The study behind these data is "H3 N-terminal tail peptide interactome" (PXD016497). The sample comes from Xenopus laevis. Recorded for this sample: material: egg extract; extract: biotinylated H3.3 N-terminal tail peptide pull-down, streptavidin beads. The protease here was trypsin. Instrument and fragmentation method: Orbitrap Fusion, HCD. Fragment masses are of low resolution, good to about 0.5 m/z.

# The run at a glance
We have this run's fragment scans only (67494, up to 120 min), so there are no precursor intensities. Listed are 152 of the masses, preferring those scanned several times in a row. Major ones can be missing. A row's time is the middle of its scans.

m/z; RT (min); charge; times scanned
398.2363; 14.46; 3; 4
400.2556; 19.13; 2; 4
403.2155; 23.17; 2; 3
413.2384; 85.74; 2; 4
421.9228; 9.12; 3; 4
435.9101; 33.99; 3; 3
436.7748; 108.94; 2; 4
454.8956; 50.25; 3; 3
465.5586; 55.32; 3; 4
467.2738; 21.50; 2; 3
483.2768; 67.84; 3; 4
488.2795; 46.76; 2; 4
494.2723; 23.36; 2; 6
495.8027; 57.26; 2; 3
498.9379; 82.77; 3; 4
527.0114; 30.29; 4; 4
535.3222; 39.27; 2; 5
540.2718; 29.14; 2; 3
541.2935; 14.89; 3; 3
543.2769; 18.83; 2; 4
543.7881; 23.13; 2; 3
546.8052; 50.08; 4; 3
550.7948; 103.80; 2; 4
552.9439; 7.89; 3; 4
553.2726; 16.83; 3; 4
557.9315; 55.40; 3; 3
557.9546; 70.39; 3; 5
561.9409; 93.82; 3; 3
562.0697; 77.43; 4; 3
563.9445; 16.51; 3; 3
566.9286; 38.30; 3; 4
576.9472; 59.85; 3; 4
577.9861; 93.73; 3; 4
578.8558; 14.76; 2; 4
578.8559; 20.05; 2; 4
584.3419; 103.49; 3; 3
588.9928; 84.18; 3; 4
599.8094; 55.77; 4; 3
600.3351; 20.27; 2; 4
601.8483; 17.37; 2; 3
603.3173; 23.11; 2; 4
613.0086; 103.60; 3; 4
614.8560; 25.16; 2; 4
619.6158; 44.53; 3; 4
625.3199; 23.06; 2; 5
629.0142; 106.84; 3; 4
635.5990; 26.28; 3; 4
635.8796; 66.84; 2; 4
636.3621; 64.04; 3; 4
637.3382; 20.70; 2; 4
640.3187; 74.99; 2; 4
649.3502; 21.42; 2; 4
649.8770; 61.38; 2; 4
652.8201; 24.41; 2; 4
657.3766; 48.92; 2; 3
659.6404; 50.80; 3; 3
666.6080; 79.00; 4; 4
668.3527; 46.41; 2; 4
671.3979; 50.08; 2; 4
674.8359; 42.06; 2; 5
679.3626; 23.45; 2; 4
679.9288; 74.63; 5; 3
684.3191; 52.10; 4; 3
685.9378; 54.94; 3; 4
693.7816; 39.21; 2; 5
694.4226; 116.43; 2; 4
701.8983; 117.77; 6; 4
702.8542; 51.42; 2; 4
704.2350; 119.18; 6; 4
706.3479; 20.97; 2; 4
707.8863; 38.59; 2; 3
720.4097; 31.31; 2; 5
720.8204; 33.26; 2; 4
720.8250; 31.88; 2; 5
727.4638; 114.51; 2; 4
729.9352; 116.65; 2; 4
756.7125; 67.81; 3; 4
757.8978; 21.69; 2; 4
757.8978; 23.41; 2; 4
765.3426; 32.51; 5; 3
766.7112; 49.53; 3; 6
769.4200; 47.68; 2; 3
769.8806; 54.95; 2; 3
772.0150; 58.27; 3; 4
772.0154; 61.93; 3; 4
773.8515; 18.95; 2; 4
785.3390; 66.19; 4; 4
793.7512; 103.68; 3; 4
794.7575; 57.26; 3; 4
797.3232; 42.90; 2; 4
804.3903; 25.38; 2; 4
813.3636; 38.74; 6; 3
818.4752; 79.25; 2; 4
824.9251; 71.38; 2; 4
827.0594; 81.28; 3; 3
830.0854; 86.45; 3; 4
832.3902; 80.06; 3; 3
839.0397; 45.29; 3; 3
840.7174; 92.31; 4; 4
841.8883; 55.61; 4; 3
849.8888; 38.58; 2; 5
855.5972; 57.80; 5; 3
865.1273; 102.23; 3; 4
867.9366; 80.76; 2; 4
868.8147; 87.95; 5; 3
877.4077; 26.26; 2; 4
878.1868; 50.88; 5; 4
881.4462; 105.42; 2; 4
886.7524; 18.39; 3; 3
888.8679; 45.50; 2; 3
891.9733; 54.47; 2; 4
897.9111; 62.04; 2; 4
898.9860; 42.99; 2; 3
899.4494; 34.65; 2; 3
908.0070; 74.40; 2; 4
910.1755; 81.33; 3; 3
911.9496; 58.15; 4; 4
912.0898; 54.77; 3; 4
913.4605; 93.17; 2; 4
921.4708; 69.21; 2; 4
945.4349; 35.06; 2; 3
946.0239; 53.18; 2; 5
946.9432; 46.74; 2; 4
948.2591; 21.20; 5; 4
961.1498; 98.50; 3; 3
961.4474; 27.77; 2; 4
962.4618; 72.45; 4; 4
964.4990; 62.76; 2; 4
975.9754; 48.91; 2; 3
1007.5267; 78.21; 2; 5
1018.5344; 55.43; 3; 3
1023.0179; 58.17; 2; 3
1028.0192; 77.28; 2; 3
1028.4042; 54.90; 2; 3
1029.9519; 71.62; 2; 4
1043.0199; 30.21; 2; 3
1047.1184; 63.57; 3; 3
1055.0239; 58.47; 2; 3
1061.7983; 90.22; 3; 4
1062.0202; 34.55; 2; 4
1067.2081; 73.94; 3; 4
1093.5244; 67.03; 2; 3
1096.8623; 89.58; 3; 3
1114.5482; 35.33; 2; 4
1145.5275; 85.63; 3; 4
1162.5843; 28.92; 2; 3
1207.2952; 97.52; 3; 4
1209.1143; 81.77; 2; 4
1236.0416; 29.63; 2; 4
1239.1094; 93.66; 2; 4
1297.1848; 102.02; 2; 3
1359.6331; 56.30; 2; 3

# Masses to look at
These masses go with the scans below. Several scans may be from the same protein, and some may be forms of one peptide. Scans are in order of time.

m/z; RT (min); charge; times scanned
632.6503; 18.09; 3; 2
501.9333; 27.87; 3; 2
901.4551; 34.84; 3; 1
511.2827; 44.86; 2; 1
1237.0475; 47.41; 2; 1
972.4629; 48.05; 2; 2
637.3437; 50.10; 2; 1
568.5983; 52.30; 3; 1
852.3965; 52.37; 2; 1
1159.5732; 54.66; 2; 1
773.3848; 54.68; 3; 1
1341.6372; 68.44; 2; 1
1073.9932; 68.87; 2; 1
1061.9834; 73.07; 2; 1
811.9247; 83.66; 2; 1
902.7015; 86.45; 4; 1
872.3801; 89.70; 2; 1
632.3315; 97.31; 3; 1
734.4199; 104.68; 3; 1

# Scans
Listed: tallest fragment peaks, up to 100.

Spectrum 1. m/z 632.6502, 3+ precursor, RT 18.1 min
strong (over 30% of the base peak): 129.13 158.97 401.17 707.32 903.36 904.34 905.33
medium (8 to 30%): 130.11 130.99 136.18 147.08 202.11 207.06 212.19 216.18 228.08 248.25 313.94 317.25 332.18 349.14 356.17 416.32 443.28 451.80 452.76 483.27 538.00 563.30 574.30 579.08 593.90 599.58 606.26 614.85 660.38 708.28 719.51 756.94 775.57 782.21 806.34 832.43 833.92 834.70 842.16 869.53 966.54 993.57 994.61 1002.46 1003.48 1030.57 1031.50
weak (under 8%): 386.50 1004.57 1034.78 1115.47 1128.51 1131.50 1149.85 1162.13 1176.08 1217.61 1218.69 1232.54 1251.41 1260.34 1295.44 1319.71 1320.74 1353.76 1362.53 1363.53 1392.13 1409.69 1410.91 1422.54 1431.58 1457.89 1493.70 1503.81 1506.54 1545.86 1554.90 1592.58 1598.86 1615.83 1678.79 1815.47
Fragment annotation:
147.08: y1 +K
248.25: y2 +T
606.26: y5 +NDE
707.32: y6 +T
806.34: y7 +V
903.36: y8 +P
1002.46: y9 +V
1217.61: y11 +SK
833.92: y15^2+
869.53: y16^2+ +A
158.97: b2 +AS
317.25: b4 +AS
216.18: b5^2+ +N
993.57: b10
129.13: y1-H2O
212.19: b3-H2O
130.99: a2
202.11: a3
708.28: y6 iso1
Best candidate: ASASNFTSKVPVTNDETK
Match probability: 0.99
Source protein: LOW QUALITY PROTEIN: E3 SUMO-protein ligase RanBP2 (ranbp2.S, A0A8J0UNV9)

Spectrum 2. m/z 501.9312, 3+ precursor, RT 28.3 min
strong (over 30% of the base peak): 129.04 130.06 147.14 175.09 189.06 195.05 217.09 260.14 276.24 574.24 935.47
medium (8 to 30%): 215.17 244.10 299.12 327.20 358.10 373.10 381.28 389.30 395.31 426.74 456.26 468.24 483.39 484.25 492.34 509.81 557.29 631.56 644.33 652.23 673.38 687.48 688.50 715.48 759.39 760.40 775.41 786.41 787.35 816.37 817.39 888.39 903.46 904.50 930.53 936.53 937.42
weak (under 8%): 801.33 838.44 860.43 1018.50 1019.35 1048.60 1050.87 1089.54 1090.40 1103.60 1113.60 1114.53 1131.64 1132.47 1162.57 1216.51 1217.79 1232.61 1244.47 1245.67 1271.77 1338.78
Fragment annotation:
147.14: y1 +K
260.14: y2 +L
373.10: y3 +L
644.33: y6 +GTL
715.48: y7 +A
426.74: y8^2+ +H
492.34: y9^2+ +M
574.24: y10^2+ +Y
195.05: b2 +GH
358.10: b3 +Y
652.23: b5 +YM
395.31: b6^2+ +H
860.43: b7 +A
1018.50: b9 +GT
509.81: b9^2+
1131.64: b10 +L
1244.47: b11 +L
129.04: y1-H2O
468.24: y4-H2O
1113.60: b10-H2O
557.29: b10-H2O^2+
483.39: y9-H2O^2+ or y12^3+
Best candidate: GHYYMHAGTLLLK
Match probability: 0.99
Source protein: LOW QUALITY PROTEIN: E3 SUMO-protein ligase RanBP2 (ranbp2.S, A0A8J0UNV9)

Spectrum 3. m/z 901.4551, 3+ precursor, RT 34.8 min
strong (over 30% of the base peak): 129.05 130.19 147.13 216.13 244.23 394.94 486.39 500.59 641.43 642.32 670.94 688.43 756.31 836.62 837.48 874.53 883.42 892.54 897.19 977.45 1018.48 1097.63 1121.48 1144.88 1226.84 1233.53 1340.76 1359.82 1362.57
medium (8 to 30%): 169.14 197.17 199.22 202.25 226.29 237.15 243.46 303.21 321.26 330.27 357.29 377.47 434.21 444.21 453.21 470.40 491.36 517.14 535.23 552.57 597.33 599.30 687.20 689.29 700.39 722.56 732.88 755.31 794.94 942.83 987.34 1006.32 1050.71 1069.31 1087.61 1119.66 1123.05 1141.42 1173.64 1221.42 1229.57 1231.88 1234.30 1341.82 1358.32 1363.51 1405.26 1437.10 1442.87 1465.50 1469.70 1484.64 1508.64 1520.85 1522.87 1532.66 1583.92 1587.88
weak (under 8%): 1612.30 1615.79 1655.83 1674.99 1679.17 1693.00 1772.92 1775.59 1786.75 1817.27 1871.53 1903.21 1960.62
Fragment annotation:
147.13: y1 +K
244.23: y2 +P
357.29: y3 +L
486.39: y4 +E
1340.76: y12
670.94: y12^2+
1469.70: y13 +E
942.83: y17^2+
453.21: b8^2+
1018.48: b9 +I
1233.53: b11 +SQ
1362.57: b12 +E
1786.75: b16
1173.64: b21^2+
129.05: y1-H2O
597.33: y5-NH3
599.30: b5-NH3
700.39: b6-NH3
1655.83: b15-H2O
1087.61: y20^2+ or b10-H2O
1144.88: y21^2+ or y10
1341.82: y12 iso1
1363.51: b12 iso1
Best candidate: QERDSTTSISQEPVDLSSKQELPK
Match probability: 0.99
Source protein: LOW QUALITY PROTEIN: E3 SUMO-protein ligase RanBP2 (ranbp2.S, A0A8J0UNV9)

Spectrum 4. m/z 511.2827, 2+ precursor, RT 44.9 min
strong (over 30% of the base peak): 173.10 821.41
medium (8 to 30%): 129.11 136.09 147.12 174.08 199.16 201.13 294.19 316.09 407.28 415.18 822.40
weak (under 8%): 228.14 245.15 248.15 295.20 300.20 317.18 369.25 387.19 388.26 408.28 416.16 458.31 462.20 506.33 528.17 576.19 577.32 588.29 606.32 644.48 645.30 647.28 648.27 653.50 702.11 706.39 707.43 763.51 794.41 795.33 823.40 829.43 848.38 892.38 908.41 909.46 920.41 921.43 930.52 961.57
Fragment annotation:
147.12: y1 +K
294.19: y2 +F
407.28: y3 +L
506.33: y4 +V
577.32: y5 +A
706.39: y6 +E
821.41: y7 +D
920.41: y8 +V
201.13: b2 +TV
316.09: b3 +D
129.11: y1-H2O
173.10: a2
408.28: y3 iso1
Best candidate: TVDEAVLFK
Match probability: 0.99
Source protein: LOW QUALITY PROTEIN: E3 SUMO-protein ligase RanBP2 (ranbp2.S, A0A8J0UNV9)

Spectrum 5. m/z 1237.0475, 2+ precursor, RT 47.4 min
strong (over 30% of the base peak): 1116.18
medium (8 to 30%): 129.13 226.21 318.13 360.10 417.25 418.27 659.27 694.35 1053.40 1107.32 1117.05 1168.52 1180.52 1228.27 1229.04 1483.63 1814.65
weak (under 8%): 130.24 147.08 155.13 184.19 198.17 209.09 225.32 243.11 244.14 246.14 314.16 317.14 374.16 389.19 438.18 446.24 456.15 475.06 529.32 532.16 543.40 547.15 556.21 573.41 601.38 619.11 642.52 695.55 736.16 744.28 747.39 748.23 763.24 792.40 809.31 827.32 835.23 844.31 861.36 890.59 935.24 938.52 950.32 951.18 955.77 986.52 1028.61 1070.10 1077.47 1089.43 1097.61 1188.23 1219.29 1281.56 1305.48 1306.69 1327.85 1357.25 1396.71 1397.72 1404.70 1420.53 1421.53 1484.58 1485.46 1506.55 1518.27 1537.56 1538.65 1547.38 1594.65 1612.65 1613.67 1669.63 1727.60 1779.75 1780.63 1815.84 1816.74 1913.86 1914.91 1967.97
Fragment annotation:
147.08: y1 +K
246.14: y2 +V
317.14: y3 +A
418.27: y4 +T
547.15: y5 +E
694.35: y6 +F
809.31: y7 +D
938.52: y8 +E
1053.40: y9 +D
1168.52: y10 +D
1281.56: y11 +I
1396.71: y12 +D
1483.63: y13 +S
1612.65: y14 +E
1727.60: y15 +D
1814.65: y16 +S
1913.86: y17 +V
1116.18: y20^2+ +PGY
1180.52: y21^2+ +K
243.11: b2 +NK
659.27: b6
861.36: b8 +SD
1077.47: b10 +ES
1305.48: b12 +DI
1420.53: b13 +D
1779.75: b16 +DED
129.13: y1-H2O
529.32: y5-H2O
792.40: y7-NH3
1594.65: y14-H2O
226.21: b2-NH3
844.31: b8-NH3
532.16: a5
1228.27: parent-H2O^2+
695.55: y6 iso1
1397.72: y12 iso1
1484.58: y13 iso1
1613.67: y14 iso1
1780.63: b16 iso1
1815.84: y16 iso1
1914.91: y17 iso1
Best candidate: NKPGYVSDESDIDDEDFETAVK
Match probability: 0.99
Source protein: LOW QUALITY PROTEIN: E3 SUMO-protein ligase RanBP2 (ranbp2.S, A0A8J0UNV9)

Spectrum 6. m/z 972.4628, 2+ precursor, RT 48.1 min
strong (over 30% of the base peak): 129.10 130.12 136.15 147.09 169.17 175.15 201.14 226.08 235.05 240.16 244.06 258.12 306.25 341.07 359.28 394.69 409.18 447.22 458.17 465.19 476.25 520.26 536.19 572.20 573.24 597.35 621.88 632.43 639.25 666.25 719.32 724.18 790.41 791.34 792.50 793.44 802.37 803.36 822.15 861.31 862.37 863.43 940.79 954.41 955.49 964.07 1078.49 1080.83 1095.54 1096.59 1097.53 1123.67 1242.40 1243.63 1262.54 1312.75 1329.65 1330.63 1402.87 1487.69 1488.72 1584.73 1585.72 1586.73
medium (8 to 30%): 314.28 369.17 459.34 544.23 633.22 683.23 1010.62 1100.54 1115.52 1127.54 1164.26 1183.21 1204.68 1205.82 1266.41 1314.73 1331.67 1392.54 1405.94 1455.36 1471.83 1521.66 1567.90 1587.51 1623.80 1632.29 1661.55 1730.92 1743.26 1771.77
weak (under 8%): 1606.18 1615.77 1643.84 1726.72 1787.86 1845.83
Fragment annotation:
147.09: y1 +K
476.25: y4 +NSQ
719.32: y7 +GAD
790.41: y8 +A
861.31: y9 +A
1095.54: y11 +SF
1242.40: y12 +F
621.88: y12^2+
1329.65: y13 +S
1487.69: y15 +SA
1584.73: y16 +P
201.14: b2 +VT
258.12: b3 +G
359.28: b4 +T
129.10: y1-H2O
240.16: b3-H2O
683.23: b8-H2O
1488.72: y15 iso1
Best candidate: VTGTPSASFSFAAGADNSQK picked at isotope +1
Match probability: 0.99
Source protein: LOW QUALITY PROTEIN: E3 SUMO-protein ligase RanBP2 (ranbp2.S, A0A8J0UNV9)

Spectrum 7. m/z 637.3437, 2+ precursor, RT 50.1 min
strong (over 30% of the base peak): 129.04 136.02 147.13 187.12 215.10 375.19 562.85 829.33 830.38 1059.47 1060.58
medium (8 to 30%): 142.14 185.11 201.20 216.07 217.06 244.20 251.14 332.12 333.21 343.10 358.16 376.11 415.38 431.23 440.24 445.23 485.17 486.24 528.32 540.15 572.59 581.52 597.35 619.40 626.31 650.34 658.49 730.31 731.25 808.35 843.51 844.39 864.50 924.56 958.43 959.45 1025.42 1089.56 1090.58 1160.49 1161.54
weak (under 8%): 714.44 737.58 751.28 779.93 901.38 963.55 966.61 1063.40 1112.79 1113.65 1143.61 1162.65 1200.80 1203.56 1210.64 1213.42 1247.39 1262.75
Fragment annotation:
147.13: y1 +K
375.19: y3 +PM
730.31: y6 +NLQ
843.51: y7 +I
958.43: y8 +D
1059.47: y9 +T
1160.49: y10 +T
215.10: b2 +IT
431.23: b4 +TD
129.04: y1-H2O
358.16: y3-NH3
485.17: y4-H2O
486.24: y4-NH3
1143.61: y10-NH3
187.12: a2
376.11: y3 iso1
1161.54: y10 iso1
Best candidate: ITTDINLQPMK
Match probability: 0.50
Also possible: LTTDLNLQPMK, probability 0.50
The I/L forms fit the peaks equally well.
Source protein: LOW QUALITY PROTEIN: E3 SUMO-protein ligase RanBP2 (ranbp2.S, A0A8J0UNV9)

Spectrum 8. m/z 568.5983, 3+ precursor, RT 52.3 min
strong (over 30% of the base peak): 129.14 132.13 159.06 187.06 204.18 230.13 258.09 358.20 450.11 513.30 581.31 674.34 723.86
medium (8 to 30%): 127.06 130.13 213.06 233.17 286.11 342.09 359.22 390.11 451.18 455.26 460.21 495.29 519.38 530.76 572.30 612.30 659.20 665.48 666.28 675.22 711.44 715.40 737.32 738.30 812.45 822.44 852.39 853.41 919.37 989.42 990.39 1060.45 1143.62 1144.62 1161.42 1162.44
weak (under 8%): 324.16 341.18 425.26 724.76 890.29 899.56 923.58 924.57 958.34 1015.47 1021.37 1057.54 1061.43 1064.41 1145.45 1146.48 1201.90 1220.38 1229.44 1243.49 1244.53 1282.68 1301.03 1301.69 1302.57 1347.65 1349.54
Fragment annotation:
204.18: y2 +GK
390.11: y4 +GE
737.32: y7 +FAE
989.42: y9 +HD
495.29: y9^2+
1060.45: y10 +A
530.76: y10^2+
1161.42: y11 +T
581.31: y11^2+
1347.65: y12 +W
674.34: y12^2+
450.11: y12^3+
723.86: y13^2+ +V
258.09: b2 +AW
715.40: b6
358.20: b6^2+
129.14: y1-H2O
187.06: y2-NH3
665.48: y12-H2O^2+
230.13: a2
572.30: y11-H2O^2+ or y6-H2O
852.39: y8 or b7
159.06: W immonium
738.30: y7 iso1
990.39: y9 iso1
1061.43: y10 iso1
1162.44: y11 iso1
Best candidate: AWVWTAHDFAEGEGK
Match probability: 0.99
Source protein: LOW QUALITY PROTEIN: E3 SUMO-protein ligase RanBP2 (ranbp2.S, A0A8J0UNV9)

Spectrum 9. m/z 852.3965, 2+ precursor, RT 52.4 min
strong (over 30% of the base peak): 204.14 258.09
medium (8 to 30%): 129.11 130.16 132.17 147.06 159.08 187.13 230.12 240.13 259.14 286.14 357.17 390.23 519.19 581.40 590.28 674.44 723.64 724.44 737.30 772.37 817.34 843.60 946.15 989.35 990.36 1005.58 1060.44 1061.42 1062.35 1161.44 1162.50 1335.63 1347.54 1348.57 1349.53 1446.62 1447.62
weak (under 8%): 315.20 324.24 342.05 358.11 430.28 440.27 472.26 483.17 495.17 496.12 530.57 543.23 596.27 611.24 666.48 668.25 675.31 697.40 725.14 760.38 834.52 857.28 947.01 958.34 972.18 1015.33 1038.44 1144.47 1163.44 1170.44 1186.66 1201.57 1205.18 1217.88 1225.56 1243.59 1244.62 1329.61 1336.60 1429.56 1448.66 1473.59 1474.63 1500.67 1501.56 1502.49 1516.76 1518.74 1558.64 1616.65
The same neutral mass as scan 8, in a different charge state and at about the same time. Recurring here: that scan's y7, y9, y9^2+, y10, y11, y11^2+, y12 and y12^2+.
Fragment annotation:
147.06: y1 +K
204.14: y2 +G
390.23: y4 +GE
519.19: y5 +E
590.28: y6 +A
737.30: y7 +F
989.35: y9 +HD
495.17: y9^2+
1060.44: y10 +A
1161.44: y11 +T
581.40: y11^2+
1347.54: y12 +W
674.44: y12^2+
1446.62: y13 +V
817.34: y14^2+ +W
258.09: b2 +AW
357.17: b3 +V
543.23: b4 +W
1500.67: b13
129.11: y1-H2O
187.13: y2-NH3
315.20: y3-H2O
1144.47: y11-NH3
1329.61: y12-H2O
1429.56: y13-NH3
240.13: b2-H2O
697.40: b6-H2O
230.12: a2
843.60: parent-H2O^2+
159.08: W immonium
358.11: b3 iso1
1061.42: y10 iso1
1162.50: y11 iso1
1447.62: y13 iso1
1501.56: b13 iso1
Best candidate: AWVWTAHDFAEGEGK
Match probability: 0.99
Source protein: LOW QUALITY PROTEIN: E3 SUMO-protein ligase RanBP2 (ranbp2.S, A0A8J0UNV9)

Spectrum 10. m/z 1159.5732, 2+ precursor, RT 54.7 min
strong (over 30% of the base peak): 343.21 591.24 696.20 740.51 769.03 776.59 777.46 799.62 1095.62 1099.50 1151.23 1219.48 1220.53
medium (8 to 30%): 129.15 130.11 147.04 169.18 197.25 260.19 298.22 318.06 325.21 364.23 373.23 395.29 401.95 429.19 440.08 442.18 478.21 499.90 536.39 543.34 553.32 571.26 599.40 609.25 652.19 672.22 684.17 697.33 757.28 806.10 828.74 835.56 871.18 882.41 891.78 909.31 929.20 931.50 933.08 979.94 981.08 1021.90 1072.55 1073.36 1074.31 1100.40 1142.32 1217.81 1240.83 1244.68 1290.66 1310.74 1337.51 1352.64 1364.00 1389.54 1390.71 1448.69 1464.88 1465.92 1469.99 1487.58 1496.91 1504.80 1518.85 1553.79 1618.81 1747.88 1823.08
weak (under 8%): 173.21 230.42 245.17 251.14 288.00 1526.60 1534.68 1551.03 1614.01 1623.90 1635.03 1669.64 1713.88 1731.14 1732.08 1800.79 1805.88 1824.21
Fragment annotation:
147.04: y1 +K
260.19: y2 +L
373.23: y3 +L
536.39: y4 +Y
1219.48: y10
1389.54: y12 +GL
1504.80: y13 +D
1618.81: y14 +N
1747.88: y15 +E
1095.62: y19^2+
571.26: b5
929.20: b8 +END
1099.50: b10 +GL
129.15: y1-H2O
1487.58: y13-NH3
440.08: b4-H2O
553.32: b5-H2O
543.34: a5
672.22: a6
1100.40: b10 iso1
1220.53: y10 iso1
1390.71: y12 iso1
Best candidate: KAEEIENDGLPAEEQEYLLK
Match probability: 0.99
Source protein: LOW QUALITY PROTEIN: E3 SUMO-protein ligase RanBP2 (ranbp2.S, A0A8J0UNV9)

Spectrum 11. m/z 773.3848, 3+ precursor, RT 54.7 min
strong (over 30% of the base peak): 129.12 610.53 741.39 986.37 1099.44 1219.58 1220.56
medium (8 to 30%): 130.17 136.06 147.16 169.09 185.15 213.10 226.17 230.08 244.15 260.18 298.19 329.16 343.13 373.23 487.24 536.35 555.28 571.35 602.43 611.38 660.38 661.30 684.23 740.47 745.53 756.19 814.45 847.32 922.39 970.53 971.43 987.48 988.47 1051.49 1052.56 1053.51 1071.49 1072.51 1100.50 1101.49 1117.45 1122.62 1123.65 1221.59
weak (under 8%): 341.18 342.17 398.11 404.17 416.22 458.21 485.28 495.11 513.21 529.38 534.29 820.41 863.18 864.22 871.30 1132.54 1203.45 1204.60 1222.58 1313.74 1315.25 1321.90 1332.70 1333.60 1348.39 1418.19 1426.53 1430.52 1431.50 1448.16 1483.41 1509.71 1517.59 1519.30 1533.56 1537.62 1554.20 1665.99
The same neutral mass as scan 10, at another charge and at about the same time. Recurring here: scan 10's b5, b10, y1, y2, y3, y4 and y10.
Fragment annotation:
147.16: y1 +K
260.18: y2 +L
373.23: y3 +L
536.35: y4 +Y
922.39: y7 +EQE
1051.49: y8 +E
1122.62: y9 +A
1219.58: y10 +P
610.53: y10^2+
1332.70: y11 +L
329.16: b3 +KAE
458.21: b4 +E
230.08: b4^2+
571.35: b5 +I
814.45: b7 +EN
986.37: b9 +DG
1099.44: b10 +L
129.12: y1-H2O
136.06: Y immonium
987.48: b9 iso1
1052.56: y8 iso1
1100.50: b10 iso1
1123.65: y9 iso1
1333.60: y11 iso1
Best candidate: KAEEIENDGLPAEEQEYLLK
Match probability: 0.98
Source protein: LOW QUALITY PROTEIN: E3 SUMO-protein ligase RanBP2 (ranbp2.S, A0A8J0UNV9)

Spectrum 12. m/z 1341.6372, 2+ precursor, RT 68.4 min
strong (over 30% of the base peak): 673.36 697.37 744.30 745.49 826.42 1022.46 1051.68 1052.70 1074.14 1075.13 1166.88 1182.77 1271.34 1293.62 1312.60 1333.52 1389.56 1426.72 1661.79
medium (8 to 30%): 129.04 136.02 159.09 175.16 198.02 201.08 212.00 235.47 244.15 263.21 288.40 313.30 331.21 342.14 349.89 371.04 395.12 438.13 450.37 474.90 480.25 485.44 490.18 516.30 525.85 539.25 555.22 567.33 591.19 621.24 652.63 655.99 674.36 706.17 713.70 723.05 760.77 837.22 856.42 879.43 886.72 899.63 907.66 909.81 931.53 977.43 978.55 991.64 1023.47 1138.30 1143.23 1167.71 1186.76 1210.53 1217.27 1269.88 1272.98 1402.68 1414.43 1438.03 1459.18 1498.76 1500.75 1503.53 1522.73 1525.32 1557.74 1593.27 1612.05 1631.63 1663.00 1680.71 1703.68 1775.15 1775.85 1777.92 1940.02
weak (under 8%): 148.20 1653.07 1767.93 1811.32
Fragment annotation:
175.16: y1 +R
826.42: y7
1051.68: y9 +PK
1182.77: y10 +M
1426.72: y12 +DE
1775.85: y15 +DYA
1074.14: y18^2+ +HAY
1166.88: y19^2+ +W
673.36: b5
744.30: b6 +A
1022.46: b8 +YD
1500.75: b12
1631.63: b13 +M
977.43: b16^2+ +PKP
879.43: a7
1333.52: parent-NH3^2+
136.02: Y immonium
159.09: W immonium
1023.47: b8 iso1
1052.70: y9 iso1
Best candidate: SYVWHAYDYADEMPKPEQLAIR
Match probability: 0.99
Source protein: LOW QUALITY PROTEIN: E3 SUMO-protein ligase RanBP2 (ranbp2.S, A0A8J0UNV9)

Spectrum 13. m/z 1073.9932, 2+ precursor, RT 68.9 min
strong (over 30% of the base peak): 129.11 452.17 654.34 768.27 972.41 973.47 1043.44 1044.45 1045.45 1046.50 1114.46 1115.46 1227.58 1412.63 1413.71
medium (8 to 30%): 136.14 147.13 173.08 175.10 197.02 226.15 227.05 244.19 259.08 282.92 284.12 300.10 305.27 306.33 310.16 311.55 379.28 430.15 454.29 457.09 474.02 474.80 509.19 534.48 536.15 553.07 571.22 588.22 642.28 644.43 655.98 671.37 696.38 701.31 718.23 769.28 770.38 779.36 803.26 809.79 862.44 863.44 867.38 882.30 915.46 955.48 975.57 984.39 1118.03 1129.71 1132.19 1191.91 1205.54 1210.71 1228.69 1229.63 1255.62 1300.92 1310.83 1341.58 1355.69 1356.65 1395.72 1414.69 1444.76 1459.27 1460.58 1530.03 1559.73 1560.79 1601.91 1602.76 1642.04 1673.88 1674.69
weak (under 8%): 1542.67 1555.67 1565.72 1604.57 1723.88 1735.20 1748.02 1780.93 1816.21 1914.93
Fragment annotation:
147.13: y1 +K
305.27: y3 +SA
452.17: y4 +F
654.34: y6 +SD
768.27: y7 +N
915.46: y8 +F
972.41: y9 +G
1043.44: y10 +A
1114.46: y11 +A
1227.58: y12 +L
1355.69: y13 +Q
1412.63: y14 +G
1559.73: y15 +F
1673.88: y16 +N
1045.45: y20^2+
259.08: b3 +GNS
474.02: b5 +SQ
588.22: b6 +N
129.11: y1-H2O
955.48: y9-NH3
1542.67: y15-NH3
457.09: b5-NH3
571.22: b6-NH3
718.23: b7-NH3
769.28: y7 iso1
973.47: y9 iso1
1044.45: y10 iso1
1115.46: y11 iso1
1228.69: y12 iso1
1356.65: y13 iso1
1413.71: y14 iso1
1560.79: y15 iso1
1674.69: y16 iso1
Best candidate: GNSSQNFGQLAAGFNSDFSAK
Match probability: 0.99
Source protein: LOW QUALITY PROTEIN: E3 SUMO-protein ligase RanBP2 (ranbp2.S, A0A8J0UNV9)

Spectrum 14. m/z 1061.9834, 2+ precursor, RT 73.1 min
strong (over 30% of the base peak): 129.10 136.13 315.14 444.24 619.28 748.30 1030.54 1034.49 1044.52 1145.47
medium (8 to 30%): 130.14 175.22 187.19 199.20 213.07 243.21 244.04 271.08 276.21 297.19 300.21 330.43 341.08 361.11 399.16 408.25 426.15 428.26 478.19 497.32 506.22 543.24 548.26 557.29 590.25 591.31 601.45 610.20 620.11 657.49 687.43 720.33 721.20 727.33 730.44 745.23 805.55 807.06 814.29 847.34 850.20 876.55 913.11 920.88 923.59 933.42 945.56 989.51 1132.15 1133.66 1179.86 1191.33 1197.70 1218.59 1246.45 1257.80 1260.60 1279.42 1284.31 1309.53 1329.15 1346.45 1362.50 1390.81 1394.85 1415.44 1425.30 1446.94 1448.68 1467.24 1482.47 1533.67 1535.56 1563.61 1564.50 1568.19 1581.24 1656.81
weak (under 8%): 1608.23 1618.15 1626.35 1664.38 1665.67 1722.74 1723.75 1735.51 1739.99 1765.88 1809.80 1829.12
Fragment annotation:
175.22: y1 +R
945.56: y7
1145.47: y9 +LS
1260.60: y10 +D
1448.68: y12 +ST
1563.61: y13 +D
315.14: b3 +QSV
727.33: y5-H2O
199.20: b2-NH3
297.19: b3-H2O
543.24: b6-NH3
745.23: y5 or b8-NH3
136.13: Y immonium
1564.50: y13 iso1
Best candidate: QSVSGTDSTDLSVTFYEMR
Match probability: 0.90
Source protein: LOW QUALITY PROTEIN: E3 SUMO-protein ligase RanBP2 (ranbp2.S, A0A8J0UNV9)

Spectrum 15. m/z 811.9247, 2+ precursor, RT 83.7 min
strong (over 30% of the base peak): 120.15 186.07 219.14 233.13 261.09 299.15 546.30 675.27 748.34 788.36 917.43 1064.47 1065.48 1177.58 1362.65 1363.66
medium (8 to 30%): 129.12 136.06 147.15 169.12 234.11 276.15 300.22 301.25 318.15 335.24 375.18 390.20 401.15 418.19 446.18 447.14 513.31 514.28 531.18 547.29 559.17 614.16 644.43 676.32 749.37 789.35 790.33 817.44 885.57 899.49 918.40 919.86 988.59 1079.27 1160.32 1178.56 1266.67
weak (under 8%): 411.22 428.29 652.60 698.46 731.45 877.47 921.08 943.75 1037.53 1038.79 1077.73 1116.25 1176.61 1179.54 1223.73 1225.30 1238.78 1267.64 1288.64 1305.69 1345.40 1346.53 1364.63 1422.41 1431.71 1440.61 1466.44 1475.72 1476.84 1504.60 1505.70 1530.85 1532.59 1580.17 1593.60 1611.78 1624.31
Fragment annotation:
147.15: y1 +K
276.15: y2 +E
375.18: y3 +V
546.30: y5 +GN
675.27: y6 +E
788.36: y7 +I
917.43: y8 +E
1064.47: y9 +F
1177.58: y10 +L
1305.69: y11 +Q
1362.65: y12 +G
1475.72: y13 +L
261.09: b2 +FL
318.15: b3 +G
446.18: b4 +Q
559.17: b5 +L
129.12: y1-H2O
899.49: y8-H2O
1288.64: y11-NH3
644.43: y11-H2O^2+
428.29: b4-H2O
817.44: b7-H2O
233.13: a2
418.19: a4
547.29: y5 iso1
676.32: y6 iso1
789.35: y7 iso1
918.40: y8 iso1
1065.48: y9 iso1
1178.56: y10 iso1
Best candidate: FLGQLFEIEGNVEK
Match probability: 0.99
Source protein: LOW QUALITY PROTEIN: E3 SUMO-protein ligase RanBP2 (ranbp2.S, A0A8J0UNV9)

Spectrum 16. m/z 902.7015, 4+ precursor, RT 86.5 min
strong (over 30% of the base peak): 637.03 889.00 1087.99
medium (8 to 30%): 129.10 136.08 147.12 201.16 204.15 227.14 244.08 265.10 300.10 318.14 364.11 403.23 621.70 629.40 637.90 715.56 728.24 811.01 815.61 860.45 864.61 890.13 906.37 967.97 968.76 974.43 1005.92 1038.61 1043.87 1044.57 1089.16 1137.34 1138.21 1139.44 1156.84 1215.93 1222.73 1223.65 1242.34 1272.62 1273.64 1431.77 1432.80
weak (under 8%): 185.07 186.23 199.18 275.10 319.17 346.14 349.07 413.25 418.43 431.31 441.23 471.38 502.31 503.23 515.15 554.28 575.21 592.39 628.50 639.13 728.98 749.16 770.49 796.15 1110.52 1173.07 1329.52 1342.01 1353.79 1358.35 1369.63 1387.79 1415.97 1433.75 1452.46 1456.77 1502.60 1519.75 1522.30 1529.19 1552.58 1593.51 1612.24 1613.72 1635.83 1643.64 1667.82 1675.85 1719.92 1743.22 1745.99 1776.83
Fragment annotation:
147.12: y1 +K
349.07: y3 +TT
502.31: y9^2+
637.03: y12^2+ +KAA
201.16: b2 +EA
1329.52: b13
1432.80: b14 +C
860.45: b17^2+ +DAT
967.97: b30^3+
129.10: y1-H2O
1222.73: b25-H2O^2+
1519.75: a15
1043.87: b21^2+ or b32^3+
1087.99: y22^2+ or b22^2+
Best candidate: EAQATDCLLTPVSCDATPKAASCGKAAIAIVEETTK picked at isotope +1
Match probability: 0.70
Source protein: LOW QUALITY PROTEIN: E3 SUMO-protein ligase RanBP2 (ranbp2.S, A0A8J0UNV9), if the peptide is right

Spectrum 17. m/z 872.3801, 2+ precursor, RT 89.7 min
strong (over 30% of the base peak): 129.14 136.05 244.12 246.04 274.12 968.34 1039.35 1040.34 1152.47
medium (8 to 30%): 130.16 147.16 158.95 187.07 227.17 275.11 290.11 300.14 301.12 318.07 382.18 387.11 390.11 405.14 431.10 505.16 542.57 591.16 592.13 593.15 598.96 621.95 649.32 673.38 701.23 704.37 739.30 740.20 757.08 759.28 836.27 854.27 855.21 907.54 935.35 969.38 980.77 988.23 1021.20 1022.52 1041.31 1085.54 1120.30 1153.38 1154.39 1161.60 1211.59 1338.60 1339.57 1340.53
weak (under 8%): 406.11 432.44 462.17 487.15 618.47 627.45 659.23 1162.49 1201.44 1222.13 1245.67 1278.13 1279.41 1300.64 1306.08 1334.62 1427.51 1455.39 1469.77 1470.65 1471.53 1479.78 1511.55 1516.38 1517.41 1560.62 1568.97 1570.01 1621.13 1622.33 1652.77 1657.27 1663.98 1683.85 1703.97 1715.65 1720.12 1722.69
Fragment annotation:
147.16: y1 +K
390.11: y4 +GDA
505.16: y5 +D
592.13: y6 +S
739.30: y7 +F
854.27: y8 +D
968.34: y9 +N
1039.35: y10 +A
1152.47: y11 +L
1338.60: y12 +W
274.12: b2 +SW
405.14: b3 +M
591.16: b4 +W
704.37: b5 +L
129.14: y1-H2O
487.15: y5-H2O
836.27: y8-H2O
387.11: b3-H2O
246.04: a2
158.95: W immonium
406.11: b3 iso1
740.20: y7 iso1
969.38: y9 iso1
1153.38: y11 iso1
Best candidate: SWMWLANDFSDGDAK picked at isotope +1
Match probability: 0.98
Source protein: LOW QUALITY PROTEIN: E3 SUMO-protein ligase RanBP2 (ranbp2.S, A0A8J0UNV9)

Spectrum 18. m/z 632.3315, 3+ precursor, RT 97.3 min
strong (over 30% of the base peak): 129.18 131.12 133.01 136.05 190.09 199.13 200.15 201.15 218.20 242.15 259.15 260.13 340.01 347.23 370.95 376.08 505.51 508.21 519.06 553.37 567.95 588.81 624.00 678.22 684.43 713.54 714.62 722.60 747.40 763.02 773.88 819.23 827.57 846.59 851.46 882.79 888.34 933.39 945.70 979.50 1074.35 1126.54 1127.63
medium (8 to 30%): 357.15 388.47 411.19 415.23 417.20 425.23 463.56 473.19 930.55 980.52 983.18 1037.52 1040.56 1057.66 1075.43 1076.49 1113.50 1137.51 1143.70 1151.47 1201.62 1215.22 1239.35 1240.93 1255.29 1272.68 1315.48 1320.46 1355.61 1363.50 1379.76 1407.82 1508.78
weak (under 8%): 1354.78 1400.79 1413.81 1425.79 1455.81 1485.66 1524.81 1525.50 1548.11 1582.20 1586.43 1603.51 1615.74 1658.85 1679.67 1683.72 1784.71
Fragment annotation:
218.20: y2 +AK
347.23: y3 +E
722.60: y6 +VFE
851.46: y7 +E
979.50: y8 +K
1126.54: y9 +F
1354.78: y11 +DL
678.22: y11^2+
1425.79: y12 +A
713.54: y12^2+
1524.81: y13 +V
763.02: y13^2+
827.57: y14^2+ +E
242.15: b2 +LQ
1272.68: b11
129.18: y1-H2O
980.52: y8 iso1
1127.63: y9 iso1
Best candidate: LQEVADLFKEVFEEAK
Match probability: 0.99
Source protein: LOW QUALITY PROTEIN: E3 SUMO-protein ligase RanBP2 (ranbp2.S, A0A8J0UNV9)

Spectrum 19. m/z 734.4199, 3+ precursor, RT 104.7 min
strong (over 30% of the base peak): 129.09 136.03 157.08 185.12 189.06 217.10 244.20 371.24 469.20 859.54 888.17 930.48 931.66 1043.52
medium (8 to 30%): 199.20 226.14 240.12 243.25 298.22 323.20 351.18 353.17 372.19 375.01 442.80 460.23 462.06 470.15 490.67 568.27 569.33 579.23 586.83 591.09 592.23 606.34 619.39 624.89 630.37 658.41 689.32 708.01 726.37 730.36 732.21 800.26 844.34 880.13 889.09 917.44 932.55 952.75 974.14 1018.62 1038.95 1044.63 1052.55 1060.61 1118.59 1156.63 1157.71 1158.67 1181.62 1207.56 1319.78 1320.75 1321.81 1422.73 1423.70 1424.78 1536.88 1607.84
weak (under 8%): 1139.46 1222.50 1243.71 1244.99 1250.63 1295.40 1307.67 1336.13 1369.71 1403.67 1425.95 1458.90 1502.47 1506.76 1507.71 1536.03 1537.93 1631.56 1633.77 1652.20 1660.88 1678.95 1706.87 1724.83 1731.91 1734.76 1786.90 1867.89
Fragment annotation:
244.20: y2 +PK
469.20: y4 +PK
568.27: y5 +V
859.54: y7 +YQ
930.48: y8 +A
1043.52: y9 +L
1156.63: y10 +L
1319.78: y11 +Y
1422.73: y12 +C
1536.03: y13 +L
888.17: y16^2+ +PAA
952.75: y17^2+ +E
185.12: b2 +AL
298.22: b3 +I
1633.77: b15
129.09: y1-H2O
226.14: y2-H2O
1660.88: y15-NH3
157.08: a2
1243.71: a12
136.03: Y immonium
931.66: y8 iso1
1044.63: y9 iso1
Best candidate: ALIEPAALCYLLAYQVPKPK
Match probability: 0.99
Source protein: LOW QUALITY PROTEIN: E3 SUMO-protein ligase RanBP2 (ranbp2.S, A0A8J0UNV9)

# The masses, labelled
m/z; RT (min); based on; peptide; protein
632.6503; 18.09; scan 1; ASASNFTSKVPVTNDETK; ranbp2.S
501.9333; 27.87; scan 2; GHYYMHAGTLLLK; ranbp2.S
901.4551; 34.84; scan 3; QERDSTTSISQEPVDLSSKQELPK; ranbp2.S
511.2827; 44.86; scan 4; TVDEAVLFK; ranbp2.S
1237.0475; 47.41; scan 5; NKPGYVSDESDIDDEDFETAVK; ranbp2.S
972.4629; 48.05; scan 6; VTGTPSASFSFAAGADNSQK picked at isotope +1; ranbp2.S
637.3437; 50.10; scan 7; ITTDINLQPMK (I or L uncertain); ranbp2.S
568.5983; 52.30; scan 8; AWVWTAHDFAEGEGK; ranbp2.S
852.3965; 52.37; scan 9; AWVWTAHDFAEGEGK; ranbp2.S
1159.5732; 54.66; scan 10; KAEEIENDGLPAEEQEYLLK; ranbp2.S
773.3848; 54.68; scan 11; KAEEIENDGLPAEEQEYLLK; ranbp2.S
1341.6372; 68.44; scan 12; SYVWHAYDYADEMPKPEQLAIR; ranbp2.S
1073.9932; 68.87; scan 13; GNSSQNFGQLAAGFNSDFSAK; ranbp2.S
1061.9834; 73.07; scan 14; QSVSGTDSTDLSVTFYEMR; ranbp2.S
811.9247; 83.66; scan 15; FLGQLFEIEGNVEK; ranbp2.S
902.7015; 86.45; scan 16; EAQATDCLLTPVSCDATPKAASCGKAAIAIVEETTK picked at isotope +1 (uncertain); ranbp2.S, if the peptide is right
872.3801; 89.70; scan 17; SWMWLANDFSDGDAK picked at isotope +1; ranbp2.S
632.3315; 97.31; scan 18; LQEVADLFKEVFEEAK; ranbp2.S
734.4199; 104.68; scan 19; ALIEPAALCYLLAYQVPKPK; ranbp2.S

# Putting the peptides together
- Scans 1, 2, 3, 4, 5, 6, 7, 8, 9, 10, 11, 12, 13, 14, 15, 17, 18 and 19: 16 peptides of LOW QUALITY PROTEIN: E3 SUMO-protein ligase RanBP2 (ranbp2.S, A0A8J0UNV9). These scans cover residues 65-78, 268-299, 310-329, 689-708, 1258-1279, 1282-1290, 1510-1529, 1651-1671, 1682-1699, 1929-1943, 2204-2214, 2219-2233, 2243-2258, 2469-2490 and 2601-2624 of its 2847 residues. Scan 16 may belong here too.